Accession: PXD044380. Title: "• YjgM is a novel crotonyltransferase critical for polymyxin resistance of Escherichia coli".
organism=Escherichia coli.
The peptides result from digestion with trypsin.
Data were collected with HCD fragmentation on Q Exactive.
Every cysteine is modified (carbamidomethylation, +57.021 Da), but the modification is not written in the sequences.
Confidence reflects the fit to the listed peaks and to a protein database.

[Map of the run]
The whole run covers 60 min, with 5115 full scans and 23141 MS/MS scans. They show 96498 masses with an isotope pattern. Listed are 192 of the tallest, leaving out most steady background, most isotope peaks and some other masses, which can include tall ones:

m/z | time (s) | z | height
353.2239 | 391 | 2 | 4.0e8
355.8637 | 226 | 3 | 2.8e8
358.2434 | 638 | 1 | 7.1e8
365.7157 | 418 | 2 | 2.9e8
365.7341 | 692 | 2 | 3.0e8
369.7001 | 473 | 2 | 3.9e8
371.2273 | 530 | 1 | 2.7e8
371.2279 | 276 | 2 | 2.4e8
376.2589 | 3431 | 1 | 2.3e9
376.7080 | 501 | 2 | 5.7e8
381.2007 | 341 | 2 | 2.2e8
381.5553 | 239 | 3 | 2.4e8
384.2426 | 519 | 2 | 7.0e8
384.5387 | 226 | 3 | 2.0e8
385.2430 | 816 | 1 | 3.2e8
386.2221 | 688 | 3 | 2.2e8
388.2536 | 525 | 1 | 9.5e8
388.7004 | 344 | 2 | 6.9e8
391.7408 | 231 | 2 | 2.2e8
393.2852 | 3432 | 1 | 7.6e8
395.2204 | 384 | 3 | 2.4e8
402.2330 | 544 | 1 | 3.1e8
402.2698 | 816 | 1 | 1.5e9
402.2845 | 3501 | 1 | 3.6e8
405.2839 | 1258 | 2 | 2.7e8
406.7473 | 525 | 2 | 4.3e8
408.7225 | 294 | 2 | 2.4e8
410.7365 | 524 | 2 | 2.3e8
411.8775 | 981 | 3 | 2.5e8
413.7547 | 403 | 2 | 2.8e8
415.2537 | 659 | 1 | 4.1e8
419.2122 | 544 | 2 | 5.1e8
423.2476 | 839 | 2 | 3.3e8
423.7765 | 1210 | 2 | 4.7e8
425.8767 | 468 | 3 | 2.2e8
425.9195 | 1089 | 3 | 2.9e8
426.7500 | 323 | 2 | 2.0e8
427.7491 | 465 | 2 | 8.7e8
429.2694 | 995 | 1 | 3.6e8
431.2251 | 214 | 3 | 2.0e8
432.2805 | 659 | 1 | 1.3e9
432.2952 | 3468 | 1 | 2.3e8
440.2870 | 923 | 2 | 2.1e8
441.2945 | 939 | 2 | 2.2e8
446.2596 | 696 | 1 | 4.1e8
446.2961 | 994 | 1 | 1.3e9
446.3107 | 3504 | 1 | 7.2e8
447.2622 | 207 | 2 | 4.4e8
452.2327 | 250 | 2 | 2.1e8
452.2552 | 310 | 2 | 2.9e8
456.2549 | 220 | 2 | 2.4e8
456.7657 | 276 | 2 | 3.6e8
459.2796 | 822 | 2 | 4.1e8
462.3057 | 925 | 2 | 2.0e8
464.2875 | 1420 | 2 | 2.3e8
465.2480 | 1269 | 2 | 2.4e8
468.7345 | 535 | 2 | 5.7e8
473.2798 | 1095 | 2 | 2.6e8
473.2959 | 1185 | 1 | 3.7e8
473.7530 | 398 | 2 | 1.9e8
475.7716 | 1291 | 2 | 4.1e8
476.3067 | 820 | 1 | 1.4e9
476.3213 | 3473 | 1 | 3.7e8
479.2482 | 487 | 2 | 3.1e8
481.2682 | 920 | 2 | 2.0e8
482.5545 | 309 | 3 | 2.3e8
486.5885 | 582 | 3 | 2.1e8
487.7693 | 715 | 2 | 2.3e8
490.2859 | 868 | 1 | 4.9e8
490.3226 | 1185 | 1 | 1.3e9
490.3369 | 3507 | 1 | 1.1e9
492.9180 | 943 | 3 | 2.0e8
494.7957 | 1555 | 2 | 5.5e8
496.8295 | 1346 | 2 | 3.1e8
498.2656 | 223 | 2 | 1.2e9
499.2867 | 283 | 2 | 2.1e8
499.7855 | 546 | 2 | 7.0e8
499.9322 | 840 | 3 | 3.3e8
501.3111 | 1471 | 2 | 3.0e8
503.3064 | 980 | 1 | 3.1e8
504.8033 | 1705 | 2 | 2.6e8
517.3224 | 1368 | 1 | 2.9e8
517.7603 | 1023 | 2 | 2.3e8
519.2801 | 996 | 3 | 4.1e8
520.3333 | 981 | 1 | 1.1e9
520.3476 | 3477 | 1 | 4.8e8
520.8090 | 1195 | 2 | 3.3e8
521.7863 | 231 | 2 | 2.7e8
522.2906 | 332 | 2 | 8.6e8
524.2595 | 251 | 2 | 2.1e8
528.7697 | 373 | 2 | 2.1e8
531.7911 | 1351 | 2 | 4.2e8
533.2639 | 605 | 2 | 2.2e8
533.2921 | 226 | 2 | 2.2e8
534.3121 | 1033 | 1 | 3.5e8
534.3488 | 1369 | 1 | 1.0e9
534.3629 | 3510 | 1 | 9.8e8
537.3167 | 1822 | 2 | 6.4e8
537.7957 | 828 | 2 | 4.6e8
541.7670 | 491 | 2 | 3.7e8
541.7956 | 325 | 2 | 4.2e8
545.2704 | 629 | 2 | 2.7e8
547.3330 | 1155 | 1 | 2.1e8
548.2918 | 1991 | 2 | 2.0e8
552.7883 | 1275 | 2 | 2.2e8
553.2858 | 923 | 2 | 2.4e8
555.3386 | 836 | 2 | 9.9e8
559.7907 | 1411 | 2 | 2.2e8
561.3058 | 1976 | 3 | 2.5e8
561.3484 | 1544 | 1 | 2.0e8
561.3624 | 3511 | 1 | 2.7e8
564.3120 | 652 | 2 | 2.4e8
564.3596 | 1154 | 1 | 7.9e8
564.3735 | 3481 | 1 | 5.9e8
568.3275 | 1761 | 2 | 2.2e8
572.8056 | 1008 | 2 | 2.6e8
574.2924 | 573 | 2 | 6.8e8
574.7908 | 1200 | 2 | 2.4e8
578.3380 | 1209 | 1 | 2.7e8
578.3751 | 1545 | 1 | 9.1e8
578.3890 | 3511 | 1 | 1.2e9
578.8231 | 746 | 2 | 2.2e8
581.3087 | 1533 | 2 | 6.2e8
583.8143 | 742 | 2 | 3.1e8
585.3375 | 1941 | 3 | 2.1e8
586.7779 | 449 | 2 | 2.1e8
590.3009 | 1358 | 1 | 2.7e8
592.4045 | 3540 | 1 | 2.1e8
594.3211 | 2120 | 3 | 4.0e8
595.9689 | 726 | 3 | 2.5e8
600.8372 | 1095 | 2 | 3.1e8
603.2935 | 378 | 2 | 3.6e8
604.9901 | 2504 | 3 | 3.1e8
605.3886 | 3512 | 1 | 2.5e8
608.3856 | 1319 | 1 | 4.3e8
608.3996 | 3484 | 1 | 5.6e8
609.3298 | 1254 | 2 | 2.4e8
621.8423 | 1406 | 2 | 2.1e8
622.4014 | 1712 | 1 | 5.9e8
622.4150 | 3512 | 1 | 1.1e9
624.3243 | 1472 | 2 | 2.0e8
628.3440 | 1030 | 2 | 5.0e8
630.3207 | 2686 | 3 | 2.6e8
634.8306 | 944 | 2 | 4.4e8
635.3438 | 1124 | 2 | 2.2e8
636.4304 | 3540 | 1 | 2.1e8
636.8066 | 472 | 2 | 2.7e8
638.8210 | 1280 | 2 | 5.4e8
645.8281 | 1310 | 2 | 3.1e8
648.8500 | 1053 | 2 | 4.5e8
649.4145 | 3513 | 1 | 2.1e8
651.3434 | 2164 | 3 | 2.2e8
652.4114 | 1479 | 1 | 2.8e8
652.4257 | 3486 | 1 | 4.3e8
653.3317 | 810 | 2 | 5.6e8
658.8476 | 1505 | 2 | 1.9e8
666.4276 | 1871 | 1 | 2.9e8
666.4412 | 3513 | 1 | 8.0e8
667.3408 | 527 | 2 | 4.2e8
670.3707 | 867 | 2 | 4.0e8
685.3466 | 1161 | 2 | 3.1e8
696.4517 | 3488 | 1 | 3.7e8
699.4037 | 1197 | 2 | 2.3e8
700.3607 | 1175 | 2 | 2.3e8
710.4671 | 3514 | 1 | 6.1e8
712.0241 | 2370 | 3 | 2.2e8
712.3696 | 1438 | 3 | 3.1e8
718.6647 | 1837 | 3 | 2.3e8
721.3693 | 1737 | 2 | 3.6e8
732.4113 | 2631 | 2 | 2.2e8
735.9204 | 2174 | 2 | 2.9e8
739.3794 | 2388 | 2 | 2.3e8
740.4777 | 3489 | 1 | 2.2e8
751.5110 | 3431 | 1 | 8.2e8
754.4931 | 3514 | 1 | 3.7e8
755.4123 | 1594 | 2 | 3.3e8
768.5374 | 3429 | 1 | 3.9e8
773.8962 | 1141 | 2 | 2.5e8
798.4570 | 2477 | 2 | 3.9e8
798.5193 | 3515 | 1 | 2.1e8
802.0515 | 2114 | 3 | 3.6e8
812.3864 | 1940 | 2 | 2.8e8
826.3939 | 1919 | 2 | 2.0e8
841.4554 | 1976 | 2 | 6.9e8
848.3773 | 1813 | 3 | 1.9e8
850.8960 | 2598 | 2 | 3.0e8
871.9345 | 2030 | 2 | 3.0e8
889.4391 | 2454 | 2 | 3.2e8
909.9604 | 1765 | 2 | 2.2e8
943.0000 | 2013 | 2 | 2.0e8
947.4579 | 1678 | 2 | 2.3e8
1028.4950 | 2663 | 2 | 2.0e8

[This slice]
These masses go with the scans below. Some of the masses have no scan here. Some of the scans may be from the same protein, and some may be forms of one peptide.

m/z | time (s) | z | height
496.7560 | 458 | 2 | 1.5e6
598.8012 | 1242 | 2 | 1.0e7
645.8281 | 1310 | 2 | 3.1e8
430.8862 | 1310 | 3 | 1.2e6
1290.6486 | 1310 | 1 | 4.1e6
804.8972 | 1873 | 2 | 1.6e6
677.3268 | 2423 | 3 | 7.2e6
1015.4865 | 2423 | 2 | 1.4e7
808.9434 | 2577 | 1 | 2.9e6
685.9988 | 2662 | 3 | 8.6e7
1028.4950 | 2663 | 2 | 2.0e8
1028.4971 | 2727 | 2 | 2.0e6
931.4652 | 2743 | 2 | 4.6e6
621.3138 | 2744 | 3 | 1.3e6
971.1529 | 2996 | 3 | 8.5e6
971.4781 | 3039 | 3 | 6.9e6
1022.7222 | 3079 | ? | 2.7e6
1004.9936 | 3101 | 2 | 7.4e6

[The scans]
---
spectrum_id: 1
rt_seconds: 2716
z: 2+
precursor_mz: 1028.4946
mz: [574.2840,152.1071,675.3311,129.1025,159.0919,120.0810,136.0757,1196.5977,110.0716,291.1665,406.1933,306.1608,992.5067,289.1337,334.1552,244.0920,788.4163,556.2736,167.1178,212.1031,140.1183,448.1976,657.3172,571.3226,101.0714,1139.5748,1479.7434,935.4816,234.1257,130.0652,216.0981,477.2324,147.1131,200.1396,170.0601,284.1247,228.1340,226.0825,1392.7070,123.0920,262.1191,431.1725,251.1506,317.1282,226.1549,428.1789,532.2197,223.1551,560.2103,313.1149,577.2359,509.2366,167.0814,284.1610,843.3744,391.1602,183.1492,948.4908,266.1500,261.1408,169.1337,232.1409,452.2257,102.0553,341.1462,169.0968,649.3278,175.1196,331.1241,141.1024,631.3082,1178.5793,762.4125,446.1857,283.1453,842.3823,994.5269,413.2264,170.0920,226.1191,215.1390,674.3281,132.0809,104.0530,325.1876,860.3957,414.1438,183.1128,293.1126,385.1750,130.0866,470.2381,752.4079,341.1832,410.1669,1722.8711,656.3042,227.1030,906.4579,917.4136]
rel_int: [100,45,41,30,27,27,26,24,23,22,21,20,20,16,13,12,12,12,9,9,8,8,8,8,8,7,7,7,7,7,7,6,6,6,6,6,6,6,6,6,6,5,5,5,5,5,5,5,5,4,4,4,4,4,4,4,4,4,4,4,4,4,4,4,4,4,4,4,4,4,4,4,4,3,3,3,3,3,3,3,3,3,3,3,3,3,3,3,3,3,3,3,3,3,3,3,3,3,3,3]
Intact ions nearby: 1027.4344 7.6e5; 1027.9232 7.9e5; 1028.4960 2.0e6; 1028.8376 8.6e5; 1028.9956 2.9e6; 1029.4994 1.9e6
First choice: WFNESK[Crotonyl]GFGFITPADGSK, 99%
Ions assigned:
- y1, 147.1131
- y3, 291.1665
- y4, 406.1933
- y5, 477.2324
- y6, 574.2840
- y7, 675.3311
- y8, 788.4163
- y9, 935.4816
- y10, 992.5067
- y11, 1139.5748
- y12, 1196.5977
- y13, 1392.7070
- y14, 1479.7434
- b2, 334.1552
- b3, 448.1976
- b4, 577.2359
- b6, 860.3957
- b7, 917.4136
- y1-H2O, 129.1025
- y1-NH3, 130.0866
- y6-H2O, 556.2736
- y7-H2O, 657.3172
- y12-H2O, 1178.5793
- b3-NH3, 431.1725
- b4-NH3, 560.2103
- b6-H2O, 842.3823
- b6-NH3, 843.3744
- a2, 306.1608
- internal PA-CO, 141.1024
- internal PA, 169.0968
- internal IT, 215.1390
- internal NE-CO, 216.0981
- internal NE-H2O, 226.0825
- internal FN-CO, 234.1257
- internal NE, 244.0920
- internal FN, 262.1191
- internal SK[Crotonyl]-H2O, 266.1500
- internal PAD, 284.1247
- internal SK[Crotonyl], 284.1610
- internal NES-H2O, 313.1149
- internal NES, 331.1241
- internal PADG, 341.1462
- internal SK[Crotonyl]G, 341.1832
- internal TPAD, 385.1750
- internal FNE, 391.1602
- internal PADGS, 428.1789
- imm E, 102.0553
- imm F, 120.0810
- imm W, 159.0919

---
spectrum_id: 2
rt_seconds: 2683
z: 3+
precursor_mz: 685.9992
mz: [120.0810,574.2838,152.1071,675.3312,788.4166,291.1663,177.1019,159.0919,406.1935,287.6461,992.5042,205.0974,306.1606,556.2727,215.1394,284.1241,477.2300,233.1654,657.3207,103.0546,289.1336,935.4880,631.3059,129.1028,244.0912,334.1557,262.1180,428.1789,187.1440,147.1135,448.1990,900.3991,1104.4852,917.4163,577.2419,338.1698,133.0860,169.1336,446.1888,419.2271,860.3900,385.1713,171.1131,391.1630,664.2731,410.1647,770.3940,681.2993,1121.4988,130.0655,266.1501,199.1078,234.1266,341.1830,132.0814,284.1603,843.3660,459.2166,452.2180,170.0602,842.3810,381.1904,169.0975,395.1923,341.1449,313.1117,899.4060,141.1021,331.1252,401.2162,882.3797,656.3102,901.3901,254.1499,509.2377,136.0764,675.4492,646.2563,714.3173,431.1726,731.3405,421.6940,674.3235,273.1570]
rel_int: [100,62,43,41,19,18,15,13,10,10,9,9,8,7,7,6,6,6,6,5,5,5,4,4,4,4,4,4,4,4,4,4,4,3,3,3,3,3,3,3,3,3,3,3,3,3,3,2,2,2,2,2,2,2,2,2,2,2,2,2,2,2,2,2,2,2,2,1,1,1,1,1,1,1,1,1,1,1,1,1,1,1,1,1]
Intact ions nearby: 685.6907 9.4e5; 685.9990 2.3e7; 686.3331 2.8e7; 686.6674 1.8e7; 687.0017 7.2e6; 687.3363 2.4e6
The same neutral mass as scan 1, at another charge. The peaks in common include that scan's y3, y4, y5, y6, y7, y8, y9 and y10.
First choice: WFNESK[Crotonyl]GFGFITPADGSK, 99%
Ions assigned:
- y1, 147.1135
- y3, 291.1663
- y4, 406.1935
- y5, 477.2300
- y6, 574.2838
- y6++, 287.6461
- y7, 675.3312
- y7++, 338.1698
- y8, 788.4166
- y9, 935.4880
- y10, 992.5042
- b2, 334.1557
- b3, 448.1990
- b4, 577.2419
- b5, 664.2731
- b6, 860.3900
- b7, 917.4163
- b7++, 459.2166
- b9, 1121.4988
- y1-H2O, 129.1028
- y3-H2O, 273.1570
- y6-H2O, 556.2727
- y7-H2O, 657.3207
- b3-NH3, 431.1726
- b5-H2O, 646.2563
- b6-H2O, 842.3810
- b6-NH3, 843.3660
- b6-H2O++, 421.6940
- b7-H2O, 899.4060
- b9-NH3, 1104.4852
- a2, 306.1606
- internal PA-CO, 141.1021
- internal PA, 169.0975
- internal TP-CO, 171.1131
- internal GF-CO, 177.1019
- internal IT-CO, 187.1440
- internal TP, 199.1078
- internal GF, 205.0974
- internal IT, 215.1394
- internal NE, 244.0912
- internal K[Crotonyl]G, 254.1499
- internal FN, 262.1180
- internal SK[Crotonyl]-H2O, 266.1501
- internal PAD, 284.1241
- internal SK[Crotonyl], 284.1603
- internal NES, 331.1252
- internal PADG, 341.1449
- internal SK[Crotonyl]G, 341.1830
- internal TPAD, 385.1713
- internal FNE, 391.1630
- internal K[Crotonyl]GF, 401.2162
- internal GFIT, 419.2271
- internal PADGS, 428.1789
- imm F, 120.0810
- imm W, 159.0919

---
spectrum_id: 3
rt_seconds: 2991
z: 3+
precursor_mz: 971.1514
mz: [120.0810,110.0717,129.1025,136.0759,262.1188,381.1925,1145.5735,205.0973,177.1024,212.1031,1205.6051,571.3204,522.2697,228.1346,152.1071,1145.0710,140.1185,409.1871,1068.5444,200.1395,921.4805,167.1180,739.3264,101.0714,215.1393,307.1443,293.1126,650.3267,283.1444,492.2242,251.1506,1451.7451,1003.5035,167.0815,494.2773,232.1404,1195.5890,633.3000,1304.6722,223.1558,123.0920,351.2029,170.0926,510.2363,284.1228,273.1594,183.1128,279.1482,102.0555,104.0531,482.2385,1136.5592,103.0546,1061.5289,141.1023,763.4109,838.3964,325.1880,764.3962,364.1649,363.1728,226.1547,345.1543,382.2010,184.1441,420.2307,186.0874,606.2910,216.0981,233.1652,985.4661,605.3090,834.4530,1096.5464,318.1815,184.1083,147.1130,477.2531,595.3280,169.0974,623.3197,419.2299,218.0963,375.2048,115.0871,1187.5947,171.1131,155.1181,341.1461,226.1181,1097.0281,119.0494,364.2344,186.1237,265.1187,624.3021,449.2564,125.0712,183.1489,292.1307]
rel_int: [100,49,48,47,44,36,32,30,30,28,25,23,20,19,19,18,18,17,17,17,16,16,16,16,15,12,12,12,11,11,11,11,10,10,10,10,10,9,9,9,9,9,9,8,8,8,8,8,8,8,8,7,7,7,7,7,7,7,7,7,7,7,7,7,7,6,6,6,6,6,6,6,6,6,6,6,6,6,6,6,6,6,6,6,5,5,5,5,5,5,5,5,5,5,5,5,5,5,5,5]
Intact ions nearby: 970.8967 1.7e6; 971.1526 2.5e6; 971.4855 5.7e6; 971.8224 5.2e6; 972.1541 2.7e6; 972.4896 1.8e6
First choice: GFGFITPADGSK[Crotonyl]DVFVHFSAIQGNGFK, 99%
Ions assigned:
- y1, 147.1130
- y3, 351.2029
- y6, 650.3267
- y7, 763.4109
- y8, 834.4530
- y9, 921.4805
- y10, 1068.5444
- y11, 1205.6051
- y12, 1304.6722
- y13, 1451.7451
- y18++, 1003.5035
- y20++, 1096.5464
- y21++, 1145.0710
- b2, 205.0973
- b3, 262.1188
- b4, 409.1871
- b5, 522.2697
- b6, 623.3197
- b22++, 1195.5890
- y1-H2O, 129.1025
- y6-NH3, 633.3000
- y11-H2O, 1187.5947
- y21-NH3++, 1136.5592
- b6-H2O, 605.3090
- a2, 177.1024
- a4, 381.1925
- a5, 494.2773
- a6, 595.3280
- internal PAD, 284.1228
- internal GFI, 318.1815
- internal PADG, 341.1461
- internal GFIT, 419.2299
- internal PADGSK[Crotonyl], 624.3021
- imm Q, 101.0714
- imm H, 110.0717
- imm F, 120.0810
- y21++ M+1, 1145.5735

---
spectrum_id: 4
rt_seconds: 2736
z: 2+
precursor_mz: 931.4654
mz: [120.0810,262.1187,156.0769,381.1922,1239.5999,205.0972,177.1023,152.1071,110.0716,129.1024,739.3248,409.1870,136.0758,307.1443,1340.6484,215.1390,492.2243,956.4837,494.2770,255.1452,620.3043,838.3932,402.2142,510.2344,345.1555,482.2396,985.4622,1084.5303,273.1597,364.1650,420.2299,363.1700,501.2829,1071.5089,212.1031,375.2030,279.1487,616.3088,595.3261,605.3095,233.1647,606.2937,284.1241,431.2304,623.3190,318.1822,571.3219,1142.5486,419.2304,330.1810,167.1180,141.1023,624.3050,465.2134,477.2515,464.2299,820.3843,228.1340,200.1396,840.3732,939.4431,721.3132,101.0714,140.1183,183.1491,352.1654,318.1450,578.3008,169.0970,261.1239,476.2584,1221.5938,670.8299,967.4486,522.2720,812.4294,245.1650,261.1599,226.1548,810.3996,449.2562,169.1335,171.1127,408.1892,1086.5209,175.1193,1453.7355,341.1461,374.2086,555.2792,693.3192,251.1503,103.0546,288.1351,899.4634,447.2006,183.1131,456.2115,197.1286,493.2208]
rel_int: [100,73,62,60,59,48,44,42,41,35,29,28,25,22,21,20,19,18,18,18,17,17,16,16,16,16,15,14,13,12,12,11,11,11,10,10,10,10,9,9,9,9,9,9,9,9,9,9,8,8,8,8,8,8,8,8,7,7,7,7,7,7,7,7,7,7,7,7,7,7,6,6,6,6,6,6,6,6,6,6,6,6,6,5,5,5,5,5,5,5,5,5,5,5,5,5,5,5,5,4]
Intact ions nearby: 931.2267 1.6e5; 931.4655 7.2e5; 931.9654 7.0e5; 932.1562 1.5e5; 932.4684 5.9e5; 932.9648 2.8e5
Compared with scan 3, this peptide measures about 1049.52 Da lighter. Shared peaks include that scan's b2, b3, b4, b5 and b6. Shifted by that mass, divided by the ion's charge: scan 3's y21++ to 620.3043 (y11++ here).
First choice: GFGFITPADGSK[Crotonyl]DVFVH, 90%
Ions assigned:
- y1, 156.0769
- y2, 255.1452
- y3, 402.2142
- y4, 501.2829
- y5, 616.3088
- y6, 812.4294
- y7, 899.4634
- y8, 956.4837
- y9, 1071.5089
- y10, 1142.5486
- y11, 1239.5999
- y11++, 620.3043
- y12, 1340.6484
- y12++, 670.8299
- y13, 1453.7355
- b2, 205.0972
- b3, 262.1187
- b4, 409.1870
- b5, 522.2720
- b6, 623.3190
- y11-H2O, 1221.5938
- b6-H2O, 605.3095
- a2, 177.1023
- a4, 381.1922
- a5, 494.2770
- a6, 595.3261
- internal PA-CO, 141.1023
- internal PA, 169.0970
- internal IT-H2O, 197.1286
- internal IT, 215.1390
- internal FI-CO, 233.1647
- internal FI, 261.1599
- internal PAD, 284.1241
- internal GFI, 318.1822
- internal PADG, 341.1461
- internal FGF, 352.1654
- internal GFIT, 419.2304
- internal DGSK[Crotonyl], 456.2115
- imm H, 110.0716
- imm F, 120.0810

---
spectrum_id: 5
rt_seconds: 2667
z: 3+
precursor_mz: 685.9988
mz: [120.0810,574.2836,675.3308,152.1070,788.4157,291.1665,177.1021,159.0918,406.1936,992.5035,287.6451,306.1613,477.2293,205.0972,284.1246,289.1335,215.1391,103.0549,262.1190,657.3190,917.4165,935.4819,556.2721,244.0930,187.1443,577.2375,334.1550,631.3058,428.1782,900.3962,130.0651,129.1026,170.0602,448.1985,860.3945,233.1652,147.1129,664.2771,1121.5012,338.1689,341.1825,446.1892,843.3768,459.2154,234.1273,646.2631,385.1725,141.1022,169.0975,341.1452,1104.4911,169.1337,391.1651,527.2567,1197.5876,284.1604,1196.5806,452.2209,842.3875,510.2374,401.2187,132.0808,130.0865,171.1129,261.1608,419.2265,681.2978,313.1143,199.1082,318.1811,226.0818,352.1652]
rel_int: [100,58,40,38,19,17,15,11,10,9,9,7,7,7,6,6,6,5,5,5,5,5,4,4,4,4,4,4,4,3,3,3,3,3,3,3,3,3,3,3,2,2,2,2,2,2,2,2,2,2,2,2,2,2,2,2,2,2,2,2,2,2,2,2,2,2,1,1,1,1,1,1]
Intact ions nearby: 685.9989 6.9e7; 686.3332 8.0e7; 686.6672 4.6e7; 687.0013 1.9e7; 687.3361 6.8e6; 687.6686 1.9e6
The same neutral mass as scan 1, in a different charge state. Recurring here: that scan's y3, y4, y5, y6, y7, y8, y9 and y10.
First choice: WFNESK[Crotonyl]GFGFITPADGSK, 99%
Ions assigned:
- y1, 147.1129
- y3, 291.1665
- y4, 406.1936
- y5, 477.2293
- y6, 574.2836
- y6++, 287.6451
- y7, 675.3308
- y7++, 338.1689
- y8, 788.4157
- y9, 935.4819
- y10, 992.5035
- b2, 334.1550
- b3, 448.1985
- b4, 577.2375
- b5, 664.2771
- b6, 860.3945
- b7, 917.4165
- b7++, 459.2154
- b9, 1121.5012
- y1-H2O, 129.1026
- y1-NH3, 130.0865
- y6-H2O, 556.2721
- y7-H2O, 657.3190
- b5-H2O, 646.2631
- b6-H2O, 842.3875
- b7-NH3, 900.3962
- a2, 306.1613
- internal PA-CO, 141.1022
- internal PA, 169.0975
- internal TP-CO, 171.1129
- internal GF-CO, 177.1021
- internal IT-CO, 187.1443
- internal TP, 199.1082
- internal GF, 205.0972
- internal IT, 215.1391
- internal NE-H2O, 226.0818
- internal FI-CO, 233.1652
- internal NE, 244.0930
- internal FI, 261.1608
- internal FN, 262.1190
- internal PAD, 284.1246
- internal SK[Crotonyl], 284.1604
- internal GFI, 318.1811
- internal PADG, 341.1452
- internal SK[Crotonyl]G, 341.1825
- internal FGF, 352.1652
- internal TPAD, 385.1725
- internal K[Crotonyl]GF, 401.2187
- internal GFIT, 419.2265
- internal PADGS, 428.1782
- imm F, 120.0810
- imm W, 159.0918

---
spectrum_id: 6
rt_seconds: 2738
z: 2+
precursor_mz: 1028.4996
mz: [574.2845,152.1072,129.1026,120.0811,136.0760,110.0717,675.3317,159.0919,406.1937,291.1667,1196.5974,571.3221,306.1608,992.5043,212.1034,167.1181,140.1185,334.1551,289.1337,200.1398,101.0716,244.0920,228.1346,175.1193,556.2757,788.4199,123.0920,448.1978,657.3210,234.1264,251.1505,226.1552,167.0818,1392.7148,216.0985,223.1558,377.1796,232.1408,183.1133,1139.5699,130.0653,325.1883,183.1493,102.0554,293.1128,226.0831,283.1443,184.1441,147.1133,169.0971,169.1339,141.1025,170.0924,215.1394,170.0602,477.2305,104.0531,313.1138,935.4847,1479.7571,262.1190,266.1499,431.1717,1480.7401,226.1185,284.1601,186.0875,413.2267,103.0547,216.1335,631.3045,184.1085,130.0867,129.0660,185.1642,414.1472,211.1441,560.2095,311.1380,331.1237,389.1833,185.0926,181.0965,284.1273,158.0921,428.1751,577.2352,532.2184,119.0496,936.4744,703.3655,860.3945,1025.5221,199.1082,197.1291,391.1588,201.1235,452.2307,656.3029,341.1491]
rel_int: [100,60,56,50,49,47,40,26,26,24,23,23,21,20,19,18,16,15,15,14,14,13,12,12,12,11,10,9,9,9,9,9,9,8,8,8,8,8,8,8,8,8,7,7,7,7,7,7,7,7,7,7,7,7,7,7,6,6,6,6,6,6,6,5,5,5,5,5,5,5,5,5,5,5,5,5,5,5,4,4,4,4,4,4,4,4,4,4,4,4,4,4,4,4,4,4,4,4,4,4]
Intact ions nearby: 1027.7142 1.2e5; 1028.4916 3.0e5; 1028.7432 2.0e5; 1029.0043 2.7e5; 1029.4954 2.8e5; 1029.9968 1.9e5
Same neutral mass as scan 2, in a different charge state. The peaks in common include that scan's y3, y4, y5, y6, y7, y8, y9 and y10.
First choice: WFNESK[Crotonyl]GFGFITPADGSK, 99%
Ions assigned:
- y1, 147.1133
- y3, 291.1667
- y4, 406.1937
- y5, 477.2305
- y6, 574.2845
- y7, 675.3317
- y8, 788.4199
- y9, 935.4847
- y10, 992.5043
- y11, 1139.5699
- y12, 1196.5974
- y13, 1392.7148
- y14, 1479.7571
- b2, 334.1551
- b3, 448.1978
- b4, 577.2352
- b6, 860.3945
- y1-H2O, 129.1026
- y1-NH3, 130.0867
- y2-H2O, 216.1335
- y6-H2O, 556.2757
- y7-H2O, 657.3210
- b3-NH3, 431.1717
- b4-NH3, 560.2095
- a2, 306.1608
- internal ADG, 244.0920
- internal GFG, 262.1190
- internal NES-H2O, 313.1138
- internal NES, 331.1237
- internal FNE, 391.1588
- internal PADGS, 428.1751
- imm E, 102.0554
- imm F, 120.0811
- imm W, 159.0919

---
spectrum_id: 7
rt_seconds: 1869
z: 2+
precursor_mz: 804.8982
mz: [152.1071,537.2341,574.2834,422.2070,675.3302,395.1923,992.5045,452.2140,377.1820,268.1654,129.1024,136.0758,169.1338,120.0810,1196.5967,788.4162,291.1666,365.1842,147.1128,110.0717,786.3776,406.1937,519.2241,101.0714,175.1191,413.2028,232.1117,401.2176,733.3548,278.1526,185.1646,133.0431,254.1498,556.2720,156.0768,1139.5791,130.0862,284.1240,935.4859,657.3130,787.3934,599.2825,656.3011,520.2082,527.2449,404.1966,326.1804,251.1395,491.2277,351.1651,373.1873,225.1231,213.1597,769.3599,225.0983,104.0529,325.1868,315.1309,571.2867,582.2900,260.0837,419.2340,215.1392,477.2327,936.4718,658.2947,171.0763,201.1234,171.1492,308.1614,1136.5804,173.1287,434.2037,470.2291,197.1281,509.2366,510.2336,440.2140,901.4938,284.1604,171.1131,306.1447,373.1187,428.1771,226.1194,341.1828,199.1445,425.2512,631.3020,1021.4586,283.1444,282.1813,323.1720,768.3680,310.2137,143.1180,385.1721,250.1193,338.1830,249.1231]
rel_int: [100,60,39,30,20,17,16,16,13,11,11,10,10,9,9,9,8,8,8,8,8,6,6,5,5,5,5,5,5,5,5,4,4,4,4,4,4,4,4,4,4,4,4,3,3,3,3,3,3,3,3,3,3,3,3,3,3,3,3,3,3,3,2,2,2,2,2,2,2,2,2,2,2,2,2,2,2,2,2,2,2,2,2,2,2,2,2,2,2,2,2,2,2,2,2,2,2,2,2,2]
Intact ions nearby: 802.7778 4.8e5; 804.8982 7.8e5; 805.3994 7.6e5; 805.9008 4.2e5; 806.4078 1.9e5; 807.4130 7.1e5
Against scan 5, the neutral mass is about 447.19 Da lighter. Recurring here: scan 5's y3, y4, y5, y6, y7, y8, y9 and y10. Shifted by that mass: scan 5's b6 to 413.2028 (b3 here), b7 to 470.2291 (b4 here).
First choice: ESK[Crotonyl]GFGFITPADGSK, 90%
Ions assigned:
- y1, 147.1128
- y3, 291.1666
- y4, 406.1937
- y5, 477.2327
- y6, 574.2834
- y7, 675.3302
- y8, 788.4162
- y9, 935.4859
- y10, 992.5045
- y11, 1139.5791
- y12, 1196.5967
- b3, 413.2028
- b4, 470.2291
- y1-H2O, 129.1024
- y1-NH3, 130.0862
- y6-H2O, 556.2720
- b3-H2O, 395.1923
- b4-H2O, 452.2140
- b5-H2O, 599.2825
- b6-H2O, 656.3011
- internal PAD, 284.1240
- internal SK[Crotonyl]G-H2O, 323.1720
- internal SK[Crotonyl]G, 341.1828
- internal TPAD, 385.1721
- internal K[Crotonyl]GF, 401.2176
- internal PADGS, 428.1771
- imm F, 120.0810

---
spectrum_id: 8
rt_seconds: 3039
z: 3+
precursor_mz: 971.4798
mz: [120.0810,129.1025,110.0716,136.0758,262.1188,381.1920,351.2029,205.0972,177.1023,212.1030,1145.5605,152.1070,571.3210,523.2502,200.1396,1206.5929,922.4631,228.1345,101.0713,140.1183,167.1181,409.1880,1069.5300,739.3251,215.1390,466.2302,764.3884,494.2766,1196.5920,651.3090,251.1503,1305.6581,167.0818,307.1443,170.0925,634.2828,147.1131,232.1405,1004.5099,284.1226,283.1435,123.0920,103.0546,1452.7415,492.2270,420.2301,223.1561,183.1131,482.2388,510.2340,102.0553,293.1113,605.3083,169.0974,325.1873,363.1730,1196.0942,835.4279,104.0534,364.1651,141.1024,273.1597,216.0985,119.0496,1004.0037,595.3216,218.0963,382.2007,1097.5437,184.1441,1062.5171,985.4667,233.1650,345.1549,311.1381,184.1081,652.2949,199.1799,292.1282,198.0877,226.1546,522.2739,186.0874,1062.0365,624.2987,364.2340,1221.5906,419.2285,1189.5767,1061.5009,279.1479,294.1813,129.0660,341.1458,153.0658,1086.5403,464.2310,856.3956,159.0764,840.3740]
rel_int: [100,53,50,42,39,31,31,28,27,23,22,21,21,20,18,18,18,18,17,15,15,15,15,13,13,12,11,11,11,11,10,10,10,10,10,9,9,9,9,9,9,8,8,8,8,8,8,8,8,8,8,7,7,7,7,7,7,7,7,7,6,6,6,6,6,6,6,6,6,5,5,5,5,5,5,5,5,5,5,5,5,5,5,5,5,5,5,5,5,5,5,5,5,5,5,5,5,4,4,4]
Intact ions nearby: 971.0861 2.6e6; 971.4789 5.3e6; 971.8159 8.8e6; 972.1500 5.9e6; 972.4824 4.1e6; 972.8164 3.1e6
First choice: GFGFITPADGSK[Crotonyl]DVFVHFSAIQGN[Deamidated]GFK, 40%
Ions assigned:
- y1, 147.1131
- y2, 294.1813
- y3, 351.2029
- y4, 466.2302
- y5, 523.2502
- y6, 651.3090
- y7, 764.3884
- y8, 835.4279
- y9, 922.4631
- y10, 1069.5300
- y11, 1206.5929
- y12, 1305.6581
- y13, 1452.7415
- y18++, 1004.0037
- y21++, 1145.5605
- y22++, 1196.0942
- b2, 205.0972
- b3, 262.1188
- b4, 409.1880
- b5, 522.2739
- y1-H2O, 129.1025
- y6-NH3, 634.2828
- b6-H2O, 605.3083
- a2, 177.1023
- a4, 381.1920
- a5, 494.2766
- internal PA-CO, 141.1024
- internal SA, 159.0764
- internal PA, 169.0974
- internal QG, 186.0874
- internal IT, 215.1390
- internal PAD, 284.1226
- internal PADG, 341.1458
- internal GFIT, 419.2285
- internal PADGSK[Crotonyl], 624.2987
- imm Q, 101.0713
- imm H, 110.0716
- imm F, 120.0810
- y18++ M+1, 1004.5099
- y22++ M+1, 1196.5920

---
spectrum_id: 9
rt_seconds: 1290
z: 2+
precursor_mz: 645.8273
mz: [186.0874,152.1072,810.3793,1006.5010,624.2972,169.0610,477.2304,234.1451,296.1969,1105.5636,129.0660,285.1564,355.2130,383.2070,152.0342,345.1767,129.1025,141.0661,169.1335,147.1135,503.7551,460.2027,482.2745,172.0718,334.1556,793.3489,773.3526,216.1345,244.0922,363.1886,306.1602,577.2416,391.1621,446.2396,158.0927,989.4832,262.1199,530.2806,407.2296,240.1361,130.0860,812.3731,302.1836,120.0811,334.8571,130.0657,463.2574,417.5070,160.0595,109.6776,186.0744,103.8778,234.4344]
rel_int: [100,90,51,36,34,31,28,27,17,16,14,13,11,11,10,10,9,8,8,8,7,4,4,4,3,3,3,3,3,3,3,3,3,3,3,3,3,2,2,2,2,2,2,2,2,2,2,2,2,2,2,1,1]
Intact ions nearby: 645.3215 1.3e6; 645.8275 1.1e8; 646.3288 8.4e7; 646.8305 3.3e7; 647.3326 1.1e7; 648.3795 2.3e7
First choice: GQVK[Crotonyl]WFNESK, 99%
Ions assigned:
- y1, 147.1135
- y2, 234.1451
- y3, 363.1886
- y4, 477.2304
- y5, 624.2972
- y6, 810.3793
- y7, 1006.5010
- y7++, 503.7551
- y8, 1105.5636
- b2, 186.0874
- b3, 285.1564
- y1-H2O, 129.1025
- y1-NH3, 130.0860
- y2-H2O, 216.1345
- y3-H2O, 345.1767
- y4-NH3, 460.2027
- y6-NH3, 793.3489
- y7-NH3, 989.4832
- b2-NH3, 169.0610
- a2, 158.0927
- internal NE, 244.0922
- internal FN, 262.1199
- internal VK[Crotonyl], 296.1969
- internal WF-CO, 306.1602
- internal WF, 334.1556
- internal K[Crotonyl]W-CO, 355.2130
- internal K[Crotonyl]W, 383.2070
- internal FNE, 391.1621
- internal VK[Crotonyl]W, 482.2745
- internal K[Crotonyl]WF, 530.2806
- internal WFNE, 577.2416
- imm F, 120.0811

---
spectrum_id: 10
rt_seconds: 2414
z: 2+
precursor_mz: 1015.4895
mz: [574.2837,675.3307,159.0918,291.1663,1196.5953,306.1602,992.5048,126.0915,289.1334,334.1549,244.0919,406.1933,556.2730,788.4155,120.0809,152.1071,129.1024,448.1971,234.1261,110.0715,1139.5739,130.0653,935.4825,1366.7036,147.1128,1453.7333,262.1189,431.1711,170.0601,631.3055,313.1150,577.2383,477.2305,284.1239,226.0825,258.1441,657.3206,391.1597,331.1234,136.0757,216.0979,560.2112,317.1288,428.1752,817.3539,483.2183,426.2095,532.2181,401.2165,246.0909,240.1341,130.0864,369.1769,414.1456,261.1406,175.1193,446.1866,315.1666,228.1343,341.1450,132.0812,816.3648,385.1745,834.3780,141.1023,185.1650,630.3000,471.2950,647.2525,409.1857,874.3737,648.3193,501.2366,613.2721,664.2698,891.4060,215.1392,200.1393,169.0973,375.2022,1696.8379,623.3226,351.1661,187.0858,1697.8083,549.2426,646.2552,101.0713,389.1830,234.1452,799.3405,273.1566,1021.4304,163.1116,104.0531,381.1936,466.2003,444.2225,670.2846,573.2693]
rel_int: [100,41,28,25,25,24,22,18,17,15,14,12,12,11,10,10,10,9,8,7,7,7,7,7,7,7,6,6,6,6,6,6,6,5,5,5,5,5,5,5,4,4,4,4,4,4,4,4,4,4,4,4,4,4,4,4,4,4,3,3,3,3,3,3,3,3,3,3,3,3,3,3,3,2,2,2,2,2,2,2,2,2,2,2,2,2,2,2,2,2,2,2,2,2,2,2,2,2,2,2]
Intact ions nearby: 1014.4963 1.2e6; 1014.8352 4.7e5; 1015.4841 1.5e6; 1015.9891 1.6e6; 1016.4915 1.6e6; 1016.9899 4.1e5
Relative to scan 5, the neutral mass is about 26.01 Da lighter. Shared peaks include that scan's y3, y4, y5, y6, y7, y8, y9 and y10. Moved by the same mass: scan 5's b6 to 834.3780, b7 to 891.4060.
First choice: WFNESK[Acetyl]GFGFITPADGSK, 90%
Ions assigned:
- y1, 147.1128
- y2, 234.1452
- y3, 291.1663
- y4, 406.1933
- y5, 477.2305
- y6, 574.2837
- y7, 675.3307
- y8, 788.4155
- y9, 935.4825
- y10, 992.5048
- y11, 1139.5739
- y12, 1196.5953
- y13, 1366.7036
- y14, 1453.7333
- b2, 334.1549
- b3, 448.1971
- b4, 577.2383
- b5, 664.2698
- b6, 834.3780
- b7, 891.4060
- y1-H2O, 129.1024
- y1-NH3, 130.0864
- y3-H2O, 273.1566
- y6-H2O, 556.2730
- y7-H2O, 657.3206
- b3-NH3, 431.1711
- b4-NH3, 560.2112
- b5-NH3, 647.2525
- b6-H2O, 816.3648
- b6-NH3, 817.3539
- b7-NH3, 874.3737
- b10-NH3++, 613.2721
- a2, 306.1602
- a4, 549.2426
- internal PA-CO, 141.1023
- internal PA, 169.0973
- internal K[Acetyl]G-CO, 200.1393
- internal IT, 215.1392
- internal NE-CO, 216.0979
- internal NE-H2O, 226.0825
- internal K[Acetyl]G, 228.1343
- internal FN-CO, 234.1261
- internal SK[Acetyl]-H2O, 240.1341
- internal NE, 244.0919
- internal SK[Acetyl], 258.1441
- internal FN, 262.1189
- internal PAD, 284.1239
- internal NES-H2O, 313.1150
- internal SK[Acetyl]G, 315.1666
- internal NES, 331.1234
- internal PADG, 341.1450
- internal K[Acetyl]GF, 375.2022
- internal TPAD, 385.1745
- internal FNE, 391.1597
- internal GFGF, 409.1857
- internal PADGS, 428.1752
- imm F, 120.0809
- imm K(ac)-NH3, 126.0915
- imm W, 159.0918

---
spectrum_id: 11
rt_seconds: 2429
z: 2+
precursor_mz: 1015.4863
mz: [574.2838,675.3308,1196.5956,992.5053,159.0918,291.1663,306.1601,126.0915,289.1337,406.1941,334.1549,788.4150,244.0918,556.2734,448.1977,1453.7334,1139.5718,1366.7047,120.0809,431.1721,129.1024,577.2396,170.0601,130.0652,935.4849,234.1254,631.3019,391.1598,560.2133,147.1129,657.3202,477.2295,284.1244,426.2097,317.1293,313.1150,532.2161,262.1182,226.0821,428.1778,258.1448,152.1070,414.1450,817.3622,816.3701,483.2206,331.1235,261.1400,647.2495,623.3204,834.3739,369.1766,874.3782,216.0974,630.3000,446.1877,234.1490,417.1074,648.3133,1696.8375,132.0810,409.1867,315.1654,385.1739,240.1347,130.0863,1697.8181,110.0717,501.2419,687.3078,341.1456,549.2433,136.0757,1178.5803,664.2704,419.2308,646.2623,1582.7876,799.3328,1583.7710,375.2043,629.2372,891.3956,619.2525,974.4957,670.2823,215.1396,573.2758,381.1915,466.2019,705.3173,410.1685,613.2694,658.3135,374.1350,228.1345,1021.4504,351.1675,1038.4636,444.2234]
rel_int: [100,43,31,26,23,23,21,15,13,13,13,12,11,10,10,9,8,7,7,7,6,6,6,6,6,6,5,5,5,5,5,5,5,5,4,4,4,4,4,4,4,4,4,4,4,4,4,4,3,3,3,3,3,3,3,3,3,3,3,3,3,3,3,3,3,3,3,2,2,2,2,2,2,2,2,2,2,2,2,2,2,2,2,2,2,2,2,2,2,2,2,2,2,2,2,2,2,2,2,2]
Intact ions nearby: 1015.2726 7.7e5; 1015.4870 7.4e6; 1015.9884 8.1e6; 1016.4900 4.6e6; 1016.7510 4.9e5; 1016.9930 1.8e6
The same precursor as scan 10 and at about the same time. Shared peaks include that scan's y7, y8, y9, y10, y11, y12, y13 and y14.
First choice: WFNESK[Acetyl]GFGFITPADGSK, 90%
Ions assigned:
- y1, 147.1129
- y3, 291.1663
- y4, 406.1941
- y5, 477.2295
- y6, 574.2838
- y7, 675.3308
- y8, 788.4150
- y9, 935.4849
- y10, 992.5053
- y11, 1139.5718
- y12, 1196.5956
- y13, 1366.7047
- y14, 1453.7334
- y15, 1582.7876
- b2, 334.1549
- b3, 448.1977
- b4, 577.2396
- b5, 664.2704
- b6, 834.3739
- b7, 891.3956
- b8, 1038.4636
- y1-H2O, 129.1024
- y1-NH3, 130.0863
- y6-H2O, 556.2734
- y7-H2O, 657.3202
- y10-H2O, 974.4957
- y12-H2O, 1178.5803
- b3-NH3, 431.1721
- b4-NH3, 560.2133
- b5-H2O, 646.2623
- b5-NH3, 647.2495
- b6-H2O, 816.3701
- b7-NH3, 874.3782
- b8-NH3, 1021.4504
- b10-NH3++, 613.2694
- a2, 306.1601
- a4, 549.2433
- internal IT, 215.1396
- internal NE-CO, 216.0974
- internal NE-H2O, 226.0821
- internal K[Acetyl]G, 228.1345
- internal FN-CO, 234.1254
- internal SK[Acetyl]-H2O, 240.1347
- internal NE, 244.0918
- internal SK[Acetyl], 258.1448
- internal FN, 262.1182
- internal PAD, 284.1244
- internal NES-H2O, 313.1150
- internal SK[Acetyl]G, 315.1654
- internal NES, 331.1235
- internal PADG, 341.1456
- internal K[Acetyl]GF, 375.2043
- internal TPAD, 385.1739
- internal FNE, 391.1598
- internal GFGF, 409.1867
- internal GFIT, 419.2308
- internal PADGS, 428.1778
- imm F, 120.0809
- imm K(ac)-NH3, 126.0915
- imm W, 159.0918

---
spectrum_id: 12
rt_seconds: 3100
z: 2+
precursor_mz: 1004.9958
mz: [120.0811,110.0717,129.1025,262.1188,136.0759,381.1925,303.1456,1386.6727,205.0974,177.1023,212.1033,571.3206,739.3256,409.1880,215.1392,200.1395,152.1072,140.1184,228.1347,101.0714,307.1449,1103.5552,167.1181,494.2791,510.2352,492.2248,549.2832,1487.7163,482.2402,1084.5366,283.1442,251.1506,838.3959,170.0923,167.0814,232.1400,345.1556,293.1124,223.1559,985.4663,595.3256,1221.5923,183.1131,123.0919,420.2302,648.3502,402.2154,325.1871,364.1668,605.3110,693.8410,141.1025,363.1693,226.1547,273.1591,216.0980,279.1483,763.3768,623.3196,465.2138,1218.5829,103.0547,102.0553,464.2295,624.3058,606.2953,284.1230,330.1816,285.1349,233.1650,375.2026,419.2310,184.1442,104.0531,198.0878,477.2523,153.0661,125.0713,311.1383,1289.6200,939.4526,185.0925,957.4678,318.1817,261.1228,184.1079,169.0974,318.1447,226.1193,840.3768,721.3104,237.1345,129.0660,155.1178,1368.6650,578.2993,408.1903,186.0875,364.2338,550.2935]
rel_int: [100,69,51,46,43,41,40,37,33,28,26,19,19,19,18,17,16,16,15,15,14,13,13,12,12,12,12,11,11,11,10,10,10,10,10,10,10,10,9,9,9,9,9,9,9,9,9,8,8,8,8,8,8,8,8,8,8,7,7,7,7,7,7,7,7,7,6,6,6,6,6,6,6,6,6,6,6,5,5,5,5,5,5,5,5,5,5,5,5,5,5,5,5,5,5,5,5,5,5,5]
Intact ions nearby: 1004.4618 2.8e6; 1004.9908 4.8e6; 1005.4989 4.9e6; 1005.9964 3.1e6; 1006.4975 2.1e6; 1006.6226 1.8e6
Compared with scan 4, the neutral mass is about 147.06 Da heavier. Shared peaks include scan 4's b2, b3, b4 and b6. Shifted by that mass: that scan's y1 to 303.1456 (y2 here), y2 to 402.2154 (y3 here), y3 to 549.2832 (y4 here), y4 to 648.3502 (y5 here), y5 to 763.3768 (y6 here).
First choice: GFGFITPADGSK[Crotonyl]DVFVHF, 90%
Ions assigned:
- y2, 303.1456
- y3, 402.2154
- y4, 549.2832
- y5, 648.3502
- y6, 763.3768
- y9, 1103.5552
- y10, 1218.5829
- y11, 1289.6200
- y12, 1386.6727
- y12++, 693.8410
- y13, 1487.7163
- b2, 205.0974
- b3, 262.1188
- b4, 409.1880
- b6, 623.3196
- y2-H2O, 285.1349
- y12-H2O, 1368.6650
- b6-H2O, 605.3110
- a2, 177.1023
- a4, 381.1925
- a6, 595.3256
- internal PAD, 284.1230
- internal GFI, 318.1817
- internal GFIT, 419.2310
- imm H, 110.0717
- imm F, 120.0811

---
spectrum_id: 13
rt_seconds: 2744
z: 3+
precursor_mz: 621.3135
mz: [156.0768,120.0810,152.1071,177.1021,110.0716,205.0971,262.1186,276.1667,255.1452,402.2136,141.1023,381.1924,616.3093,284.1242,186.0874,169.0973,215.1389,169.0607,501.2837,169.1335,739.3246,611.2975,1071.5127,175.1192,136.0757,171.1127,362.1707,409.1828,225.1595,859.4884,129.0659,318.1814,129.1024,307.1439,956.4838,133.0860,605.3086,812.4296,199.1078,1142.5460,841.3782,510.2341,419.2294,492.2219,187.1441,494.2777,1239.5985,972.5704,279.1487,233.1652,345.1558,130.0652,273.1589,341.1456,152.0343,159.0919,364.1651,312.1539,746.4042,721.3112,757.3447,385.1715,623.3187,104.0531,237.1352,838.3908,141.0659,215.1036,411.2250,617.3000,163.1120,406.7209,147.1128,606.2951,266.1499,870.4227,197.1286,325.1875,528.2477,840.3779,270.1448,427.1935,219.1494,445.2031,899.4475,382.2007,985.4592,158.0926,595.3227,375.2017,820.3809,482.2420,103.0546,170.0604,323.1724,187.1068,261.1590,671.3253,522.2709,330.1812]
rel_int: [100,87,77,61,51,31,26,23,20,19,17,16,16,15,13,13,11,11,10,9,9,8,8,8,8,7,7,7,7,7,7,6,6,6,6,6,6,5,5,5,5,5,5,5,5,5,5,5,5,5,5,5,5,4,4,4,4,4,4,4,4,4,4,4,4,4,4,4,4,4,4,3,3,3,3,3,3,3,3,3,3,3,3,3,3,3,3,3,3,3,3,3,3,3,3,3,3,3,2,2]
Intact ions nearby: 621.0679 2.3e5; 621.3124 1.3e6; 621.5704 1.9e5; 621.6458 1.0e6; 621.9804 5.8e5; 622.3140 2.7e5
The same neutral mass as scan 4, in a different charge state and at about the same time. Recurring here: that scan's y3, y4, y5, y6, y8, y9, y10 and y11.
First choice: GFGFITPADGSK[Crotonyl]DVFVH, 90%
Ions assigned:
- y1, 156.0768
- y2, 255.1452
- y3, 402.2136
- y4, 501.2837
- y5, 616.3093
- y6, 812.4296
- y6++, 406.7209
- y8, 956.4838
- y9, 1071.5127
- y10, 1142.5460
- y11, 1239.5985
- b2, 205.0971
- b3, 262.1186
- b4, 409.1828
- b5, 522.2709
- b6, 623.3187
- y2-H2O, 237.1352
- y11-H2O++, 611.2975
- b6-H2O, 605.3086
- a2, 177.1021
- a4, 381.1924
- a5, 494.2777
- a6, 595.3227
- internal PA-CO, 141.1023
- internal PA, 169.0973
- internal TP-CO, 171.1127
- internal DV-CO, 187.1068
- internal IT-CO, 187.1441
- internal IT-H2O, 197.1286
- internal TP, 199.1078
- internal DV, 215.1036
- internal IT, 215.1389
- internal FI-CO, 233.1652
- internal FI, 261.1590
- internal TPA, 270.1448
- internal PAD, 284.1242
- internal K[Crotonyl]D, 312.1539
- internal GFI, 318.1814
- internal PADG, 341.1456
- internal DVF, 362.1707
- internal TPAD, 385.1715
- internal K[Crotonyl]DV, 411.2250
- internal GFIT, 419.2294
- imm H, 110.0716
- imm F, 120.0810

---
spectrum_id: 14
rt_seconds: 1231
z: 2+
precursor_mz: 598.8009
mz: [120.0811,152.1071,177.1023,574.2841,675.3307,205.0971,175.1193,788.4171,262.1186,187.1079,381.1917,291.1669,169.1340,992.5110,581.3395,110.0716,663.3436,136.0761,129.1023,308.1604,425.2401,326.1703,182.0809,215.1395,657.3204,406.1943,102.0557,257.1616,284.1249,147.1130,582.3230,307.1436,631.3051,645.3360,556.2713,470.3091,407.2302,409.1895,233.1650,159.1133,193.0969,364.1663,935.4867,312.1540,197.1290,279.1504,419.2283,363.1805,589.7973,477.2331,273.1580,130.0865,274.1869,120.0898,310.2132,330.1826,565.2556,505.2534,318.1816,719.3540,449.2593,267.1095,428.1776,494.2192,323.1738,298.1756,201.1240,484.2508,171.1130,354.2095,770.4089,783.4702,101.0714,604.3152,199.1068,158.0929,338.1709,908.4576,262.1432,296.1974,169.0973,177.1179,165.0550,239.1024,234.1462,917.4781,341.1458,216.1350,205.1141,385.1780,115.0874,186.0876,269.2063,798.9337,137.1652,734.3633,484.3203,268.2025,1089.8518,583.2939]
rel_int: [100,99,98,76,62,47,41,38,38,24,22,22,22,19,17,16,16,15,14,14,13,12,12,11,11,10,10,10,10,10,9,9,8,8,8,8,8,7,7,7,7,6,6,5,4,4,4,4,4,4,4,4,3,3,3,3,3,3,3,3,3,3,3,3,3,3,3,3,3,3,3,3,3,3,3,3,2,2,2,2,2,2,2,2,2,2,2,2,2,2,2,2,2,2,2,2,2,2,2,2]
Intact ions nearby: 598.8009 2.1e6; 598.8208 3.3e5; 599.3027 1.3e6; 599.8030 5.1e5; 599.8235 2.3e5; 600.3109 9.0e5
Relative to scan 7, the neutral mass is about 412.19 Da lighter. The peaks in common include that scan's y3, y4, y5, y6, y7, y8, y9 and y10.
First choice: GFGFITPADGSK, 99%
Ions assigned:
- y1, 147.1130
- y2, 234.1462
- y3, 291.1669
- y4, 406.1943
- y5, 477.2331
- y6, 574.2841
- y7, 675.3307
- y7++, 338.1709
- y8, 788.4171
- y9, 935.4867
- y10, 992.5110
- b2, 205.0971
- b3, 262.1186
- b4, 409.1895
- y1-H2O, 129.1023
- y1-NH3, 130.0865
- y2-H2O, 216.1350
- y3-H2O, 273.1580
- y6-H2O, 556.2713
- y7-H2O, 657.3204
- y8-H2O, 770.4089
- y9-H2O, 917.4781
- a2, 177.1023
- a4, 381.1917
- precursor-H2O++, 589.7973
- internal PA, 169.0973
- internal TP-CO, 171.1130
- internal IT-H2O, 197.1290
- internal TP, 199.1068
- internal IT, 215.1395
- internal PAD, 284.1249
- internal GFI, 318.1816
- internal PADG, 341.1458
- internal GFIT, 419.2283
- internal PADGS, 428.1776
- imm F, 120.0811

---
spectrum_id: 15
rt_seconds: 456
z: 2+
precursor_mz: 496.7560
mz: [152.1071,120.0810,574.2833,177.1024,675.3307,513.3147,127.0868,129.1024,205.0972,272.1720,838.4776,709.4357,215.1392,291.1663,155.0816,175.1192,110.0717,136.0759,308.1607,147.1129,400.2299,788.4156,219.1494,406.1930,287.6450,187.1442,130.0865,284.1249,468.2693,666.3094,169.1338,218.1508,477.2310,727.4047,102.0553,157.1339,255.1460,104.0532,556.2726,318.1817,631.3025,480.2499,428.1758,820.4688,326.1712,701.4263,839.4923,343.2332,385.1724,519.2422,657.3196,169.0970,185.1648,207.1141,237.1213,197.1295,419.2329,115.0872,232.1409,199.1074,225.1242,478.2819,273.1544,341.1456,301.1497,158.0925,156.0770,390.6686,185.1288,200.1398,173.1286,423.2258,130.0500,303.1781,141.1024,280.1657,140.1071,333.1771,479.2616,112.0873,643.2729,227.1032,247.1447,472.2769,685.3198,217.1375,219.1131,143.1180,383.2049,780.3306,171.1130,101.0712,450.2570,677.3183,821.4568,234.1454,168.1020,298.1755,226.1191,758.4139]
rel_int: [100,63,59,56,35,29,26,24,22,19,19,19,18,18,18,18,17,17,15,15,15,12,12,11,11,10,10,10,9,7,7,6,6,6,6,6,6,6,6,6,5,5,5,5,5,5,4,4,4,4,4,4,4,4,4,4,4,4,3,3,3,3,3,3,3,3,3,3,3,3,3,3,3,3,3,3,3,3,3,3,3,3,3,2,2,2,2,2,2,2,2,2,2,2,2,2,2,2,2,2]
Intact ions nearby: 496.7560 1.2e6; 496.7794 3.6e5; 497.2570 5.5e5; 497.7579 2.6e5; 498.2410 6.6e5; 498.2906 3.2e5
Relative to scan 14, the neutral mass is about 204.09 Da lighter. Shared peaks include scan 14's y1, y2, y3, y4, y5, y6, y7 and y8.
First choice: GFITPADGSK, 99%
Ions assigned:
- y1, 147.1129
- y2, 234.1454
- y3, 291.1663
- y4, 406.1930
- y5, 477.2310
- y6, 574.2833
- y6++, 287.6450
- y7, 675.3307
- y8, 788.4156
- b2, 205.0972
- b3, 318.1817
- b4, 419.2329
- y1-H2O, 129.1024
- y1-NH3, 130.0865
- y3-H2O, 273.1544
- y6-H2O, 556.2726
- y7-H2O, 657.3196
- a2, 177.1024
- internal PAD, 284.1249
- internal PADG, 341.1456
- internal TPAD, 385.1724
- internal PADGS, 428.1758
- imm F, 120.0810

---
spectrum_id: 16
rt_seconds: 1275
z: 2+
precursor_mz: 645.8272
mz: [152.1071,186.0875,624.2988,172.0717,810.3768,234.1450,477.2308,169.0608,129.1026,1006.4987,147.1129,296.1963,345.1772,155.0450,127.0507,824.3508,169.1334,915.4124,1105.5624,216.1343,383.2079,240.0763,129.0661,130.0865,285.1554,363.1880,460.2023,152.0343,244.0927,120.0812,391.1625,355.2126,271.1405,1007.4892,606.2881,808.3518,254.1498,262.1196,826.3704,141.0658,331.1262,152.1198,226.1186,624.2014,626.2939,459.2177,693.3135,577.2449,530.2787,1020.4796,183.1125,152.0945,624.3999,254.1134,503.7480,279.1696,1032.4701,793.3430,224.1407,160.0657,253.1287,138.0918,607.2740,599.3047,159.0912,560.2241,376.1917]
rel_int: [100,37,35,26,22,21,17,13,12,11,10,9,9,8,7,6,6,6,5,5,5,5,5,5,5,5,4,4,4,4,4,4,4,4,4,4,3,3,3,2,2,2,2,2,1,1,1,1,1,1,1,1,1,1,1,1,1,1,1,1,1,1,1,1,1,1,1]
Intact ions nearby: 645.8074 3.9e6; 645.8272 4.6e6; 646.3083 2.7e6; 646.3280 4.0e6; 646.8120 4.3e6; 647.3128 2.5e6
Same precursor as scan 9 and at about the same time. Shared peaks include scan 9's y2, y3, y4, y5, y6, y7, y7++ and y8.
First choice: GQVK[Crotonyl]WFNESK, 99%
Ions assigned:
- y1, 147.1129
- y2, 234.1450
- y3, 363.1880
- y4, 477.2308
- y5, 624.2988
- y6, 810.3768
- y7, 1006.4987
- y7++, 503.7480
- y8, 1105.5624
- b2, 186.0875
- b3, 285.1554
- y1-H2O, 129.1026
- y1-NH3, 130.0865
- y2-H2O, 216.1343
- y3-H2O, 345.1772
- y4-H2O, 459.2177
- y4-NH3, 460.2023
- y5-H2O, 606.2881
- y5-NH3, 607.2740
- b2-NH3, 169.0608
- internal NE, 244.0927
- internal FN, 262.1196
- internal VK[Crotonyl], 296.1963
- internal NES, 331.1262
- internal K[Crotonyl]W-CO, 355.2126
- internal K[Crotonyl]W, 383.2079
- internal FNE, 391.1625
- internal K[Crotonyl]WF, 530.2787
- internal WFNE, 577.2449
- imm F, 120.0812
- imm W, 159.0912

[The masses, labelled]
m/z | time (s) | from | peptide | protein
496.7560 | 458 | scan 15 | GFITPADGSK | cspC
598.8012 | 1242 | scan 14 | GFGFITPADGSK | cspC
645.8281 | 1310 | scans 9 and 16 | GQVK[Crotonyl]WFNESK | cspC
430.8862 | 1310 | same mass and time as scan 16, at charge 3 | GQVK[Crotonyl]WFNESK | cspC
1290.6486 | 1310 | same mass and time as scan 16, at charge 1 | GQVK[Crotonyl]WFNESK | cspC
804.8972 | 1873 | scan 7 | ESK[Crotonyl]GFGFITPADGSK | cspC
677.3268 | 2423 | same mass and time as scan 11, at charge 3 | WFNESK[Acetyl]GFGFITPADGSK | cspC
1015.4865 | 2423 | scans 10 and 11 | WFNESK[Acetyl]GFGFITPADGSK | cspC
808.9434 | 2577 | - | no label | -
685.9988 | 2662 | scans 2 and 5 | WFNESK[Crotonyl]GFGFITPADGSK | cspC
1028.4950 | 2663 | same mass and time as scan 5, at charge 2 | WFNESK[Crotonyl]GFGFITPADGSK | cspC
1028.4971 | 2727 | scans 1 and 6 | WFNESK[Crotonyl]GFGFITPADGSK | cspC
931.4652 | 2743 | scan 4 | GFGFITPADGSK[Crotonyl]DVFVH | cspC
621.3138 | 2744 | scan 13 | GFGFITPADGSK[Crotonyl]DVFVH | cspC
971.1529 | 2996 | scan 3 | GFGFITPADGSK[Crotonyl]DVFVHFSAIQGNGFK | cspC
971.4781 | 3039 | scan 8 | GFGFITPADGSK[Crotonyl]DVFVHFSAIQGN[Deamidated]GFK (only a guess) | cspC, if the peptide is right
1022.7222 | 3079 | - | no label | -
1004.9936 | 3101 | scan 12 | GFGFITPADGSK[Crotonyl]DVFVHF | cspC

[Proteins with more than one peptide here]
- Scans 1, 2, 3, 4, 5, 6, 7, 9, 10, 11, 12, 13, 14, 15 and 16: 8 peptides of Cold shock-like protein CspC (cspC, P0A9Y8). These scans cover residues 6-42 of its 69 residues. Scan 8 may belong here too.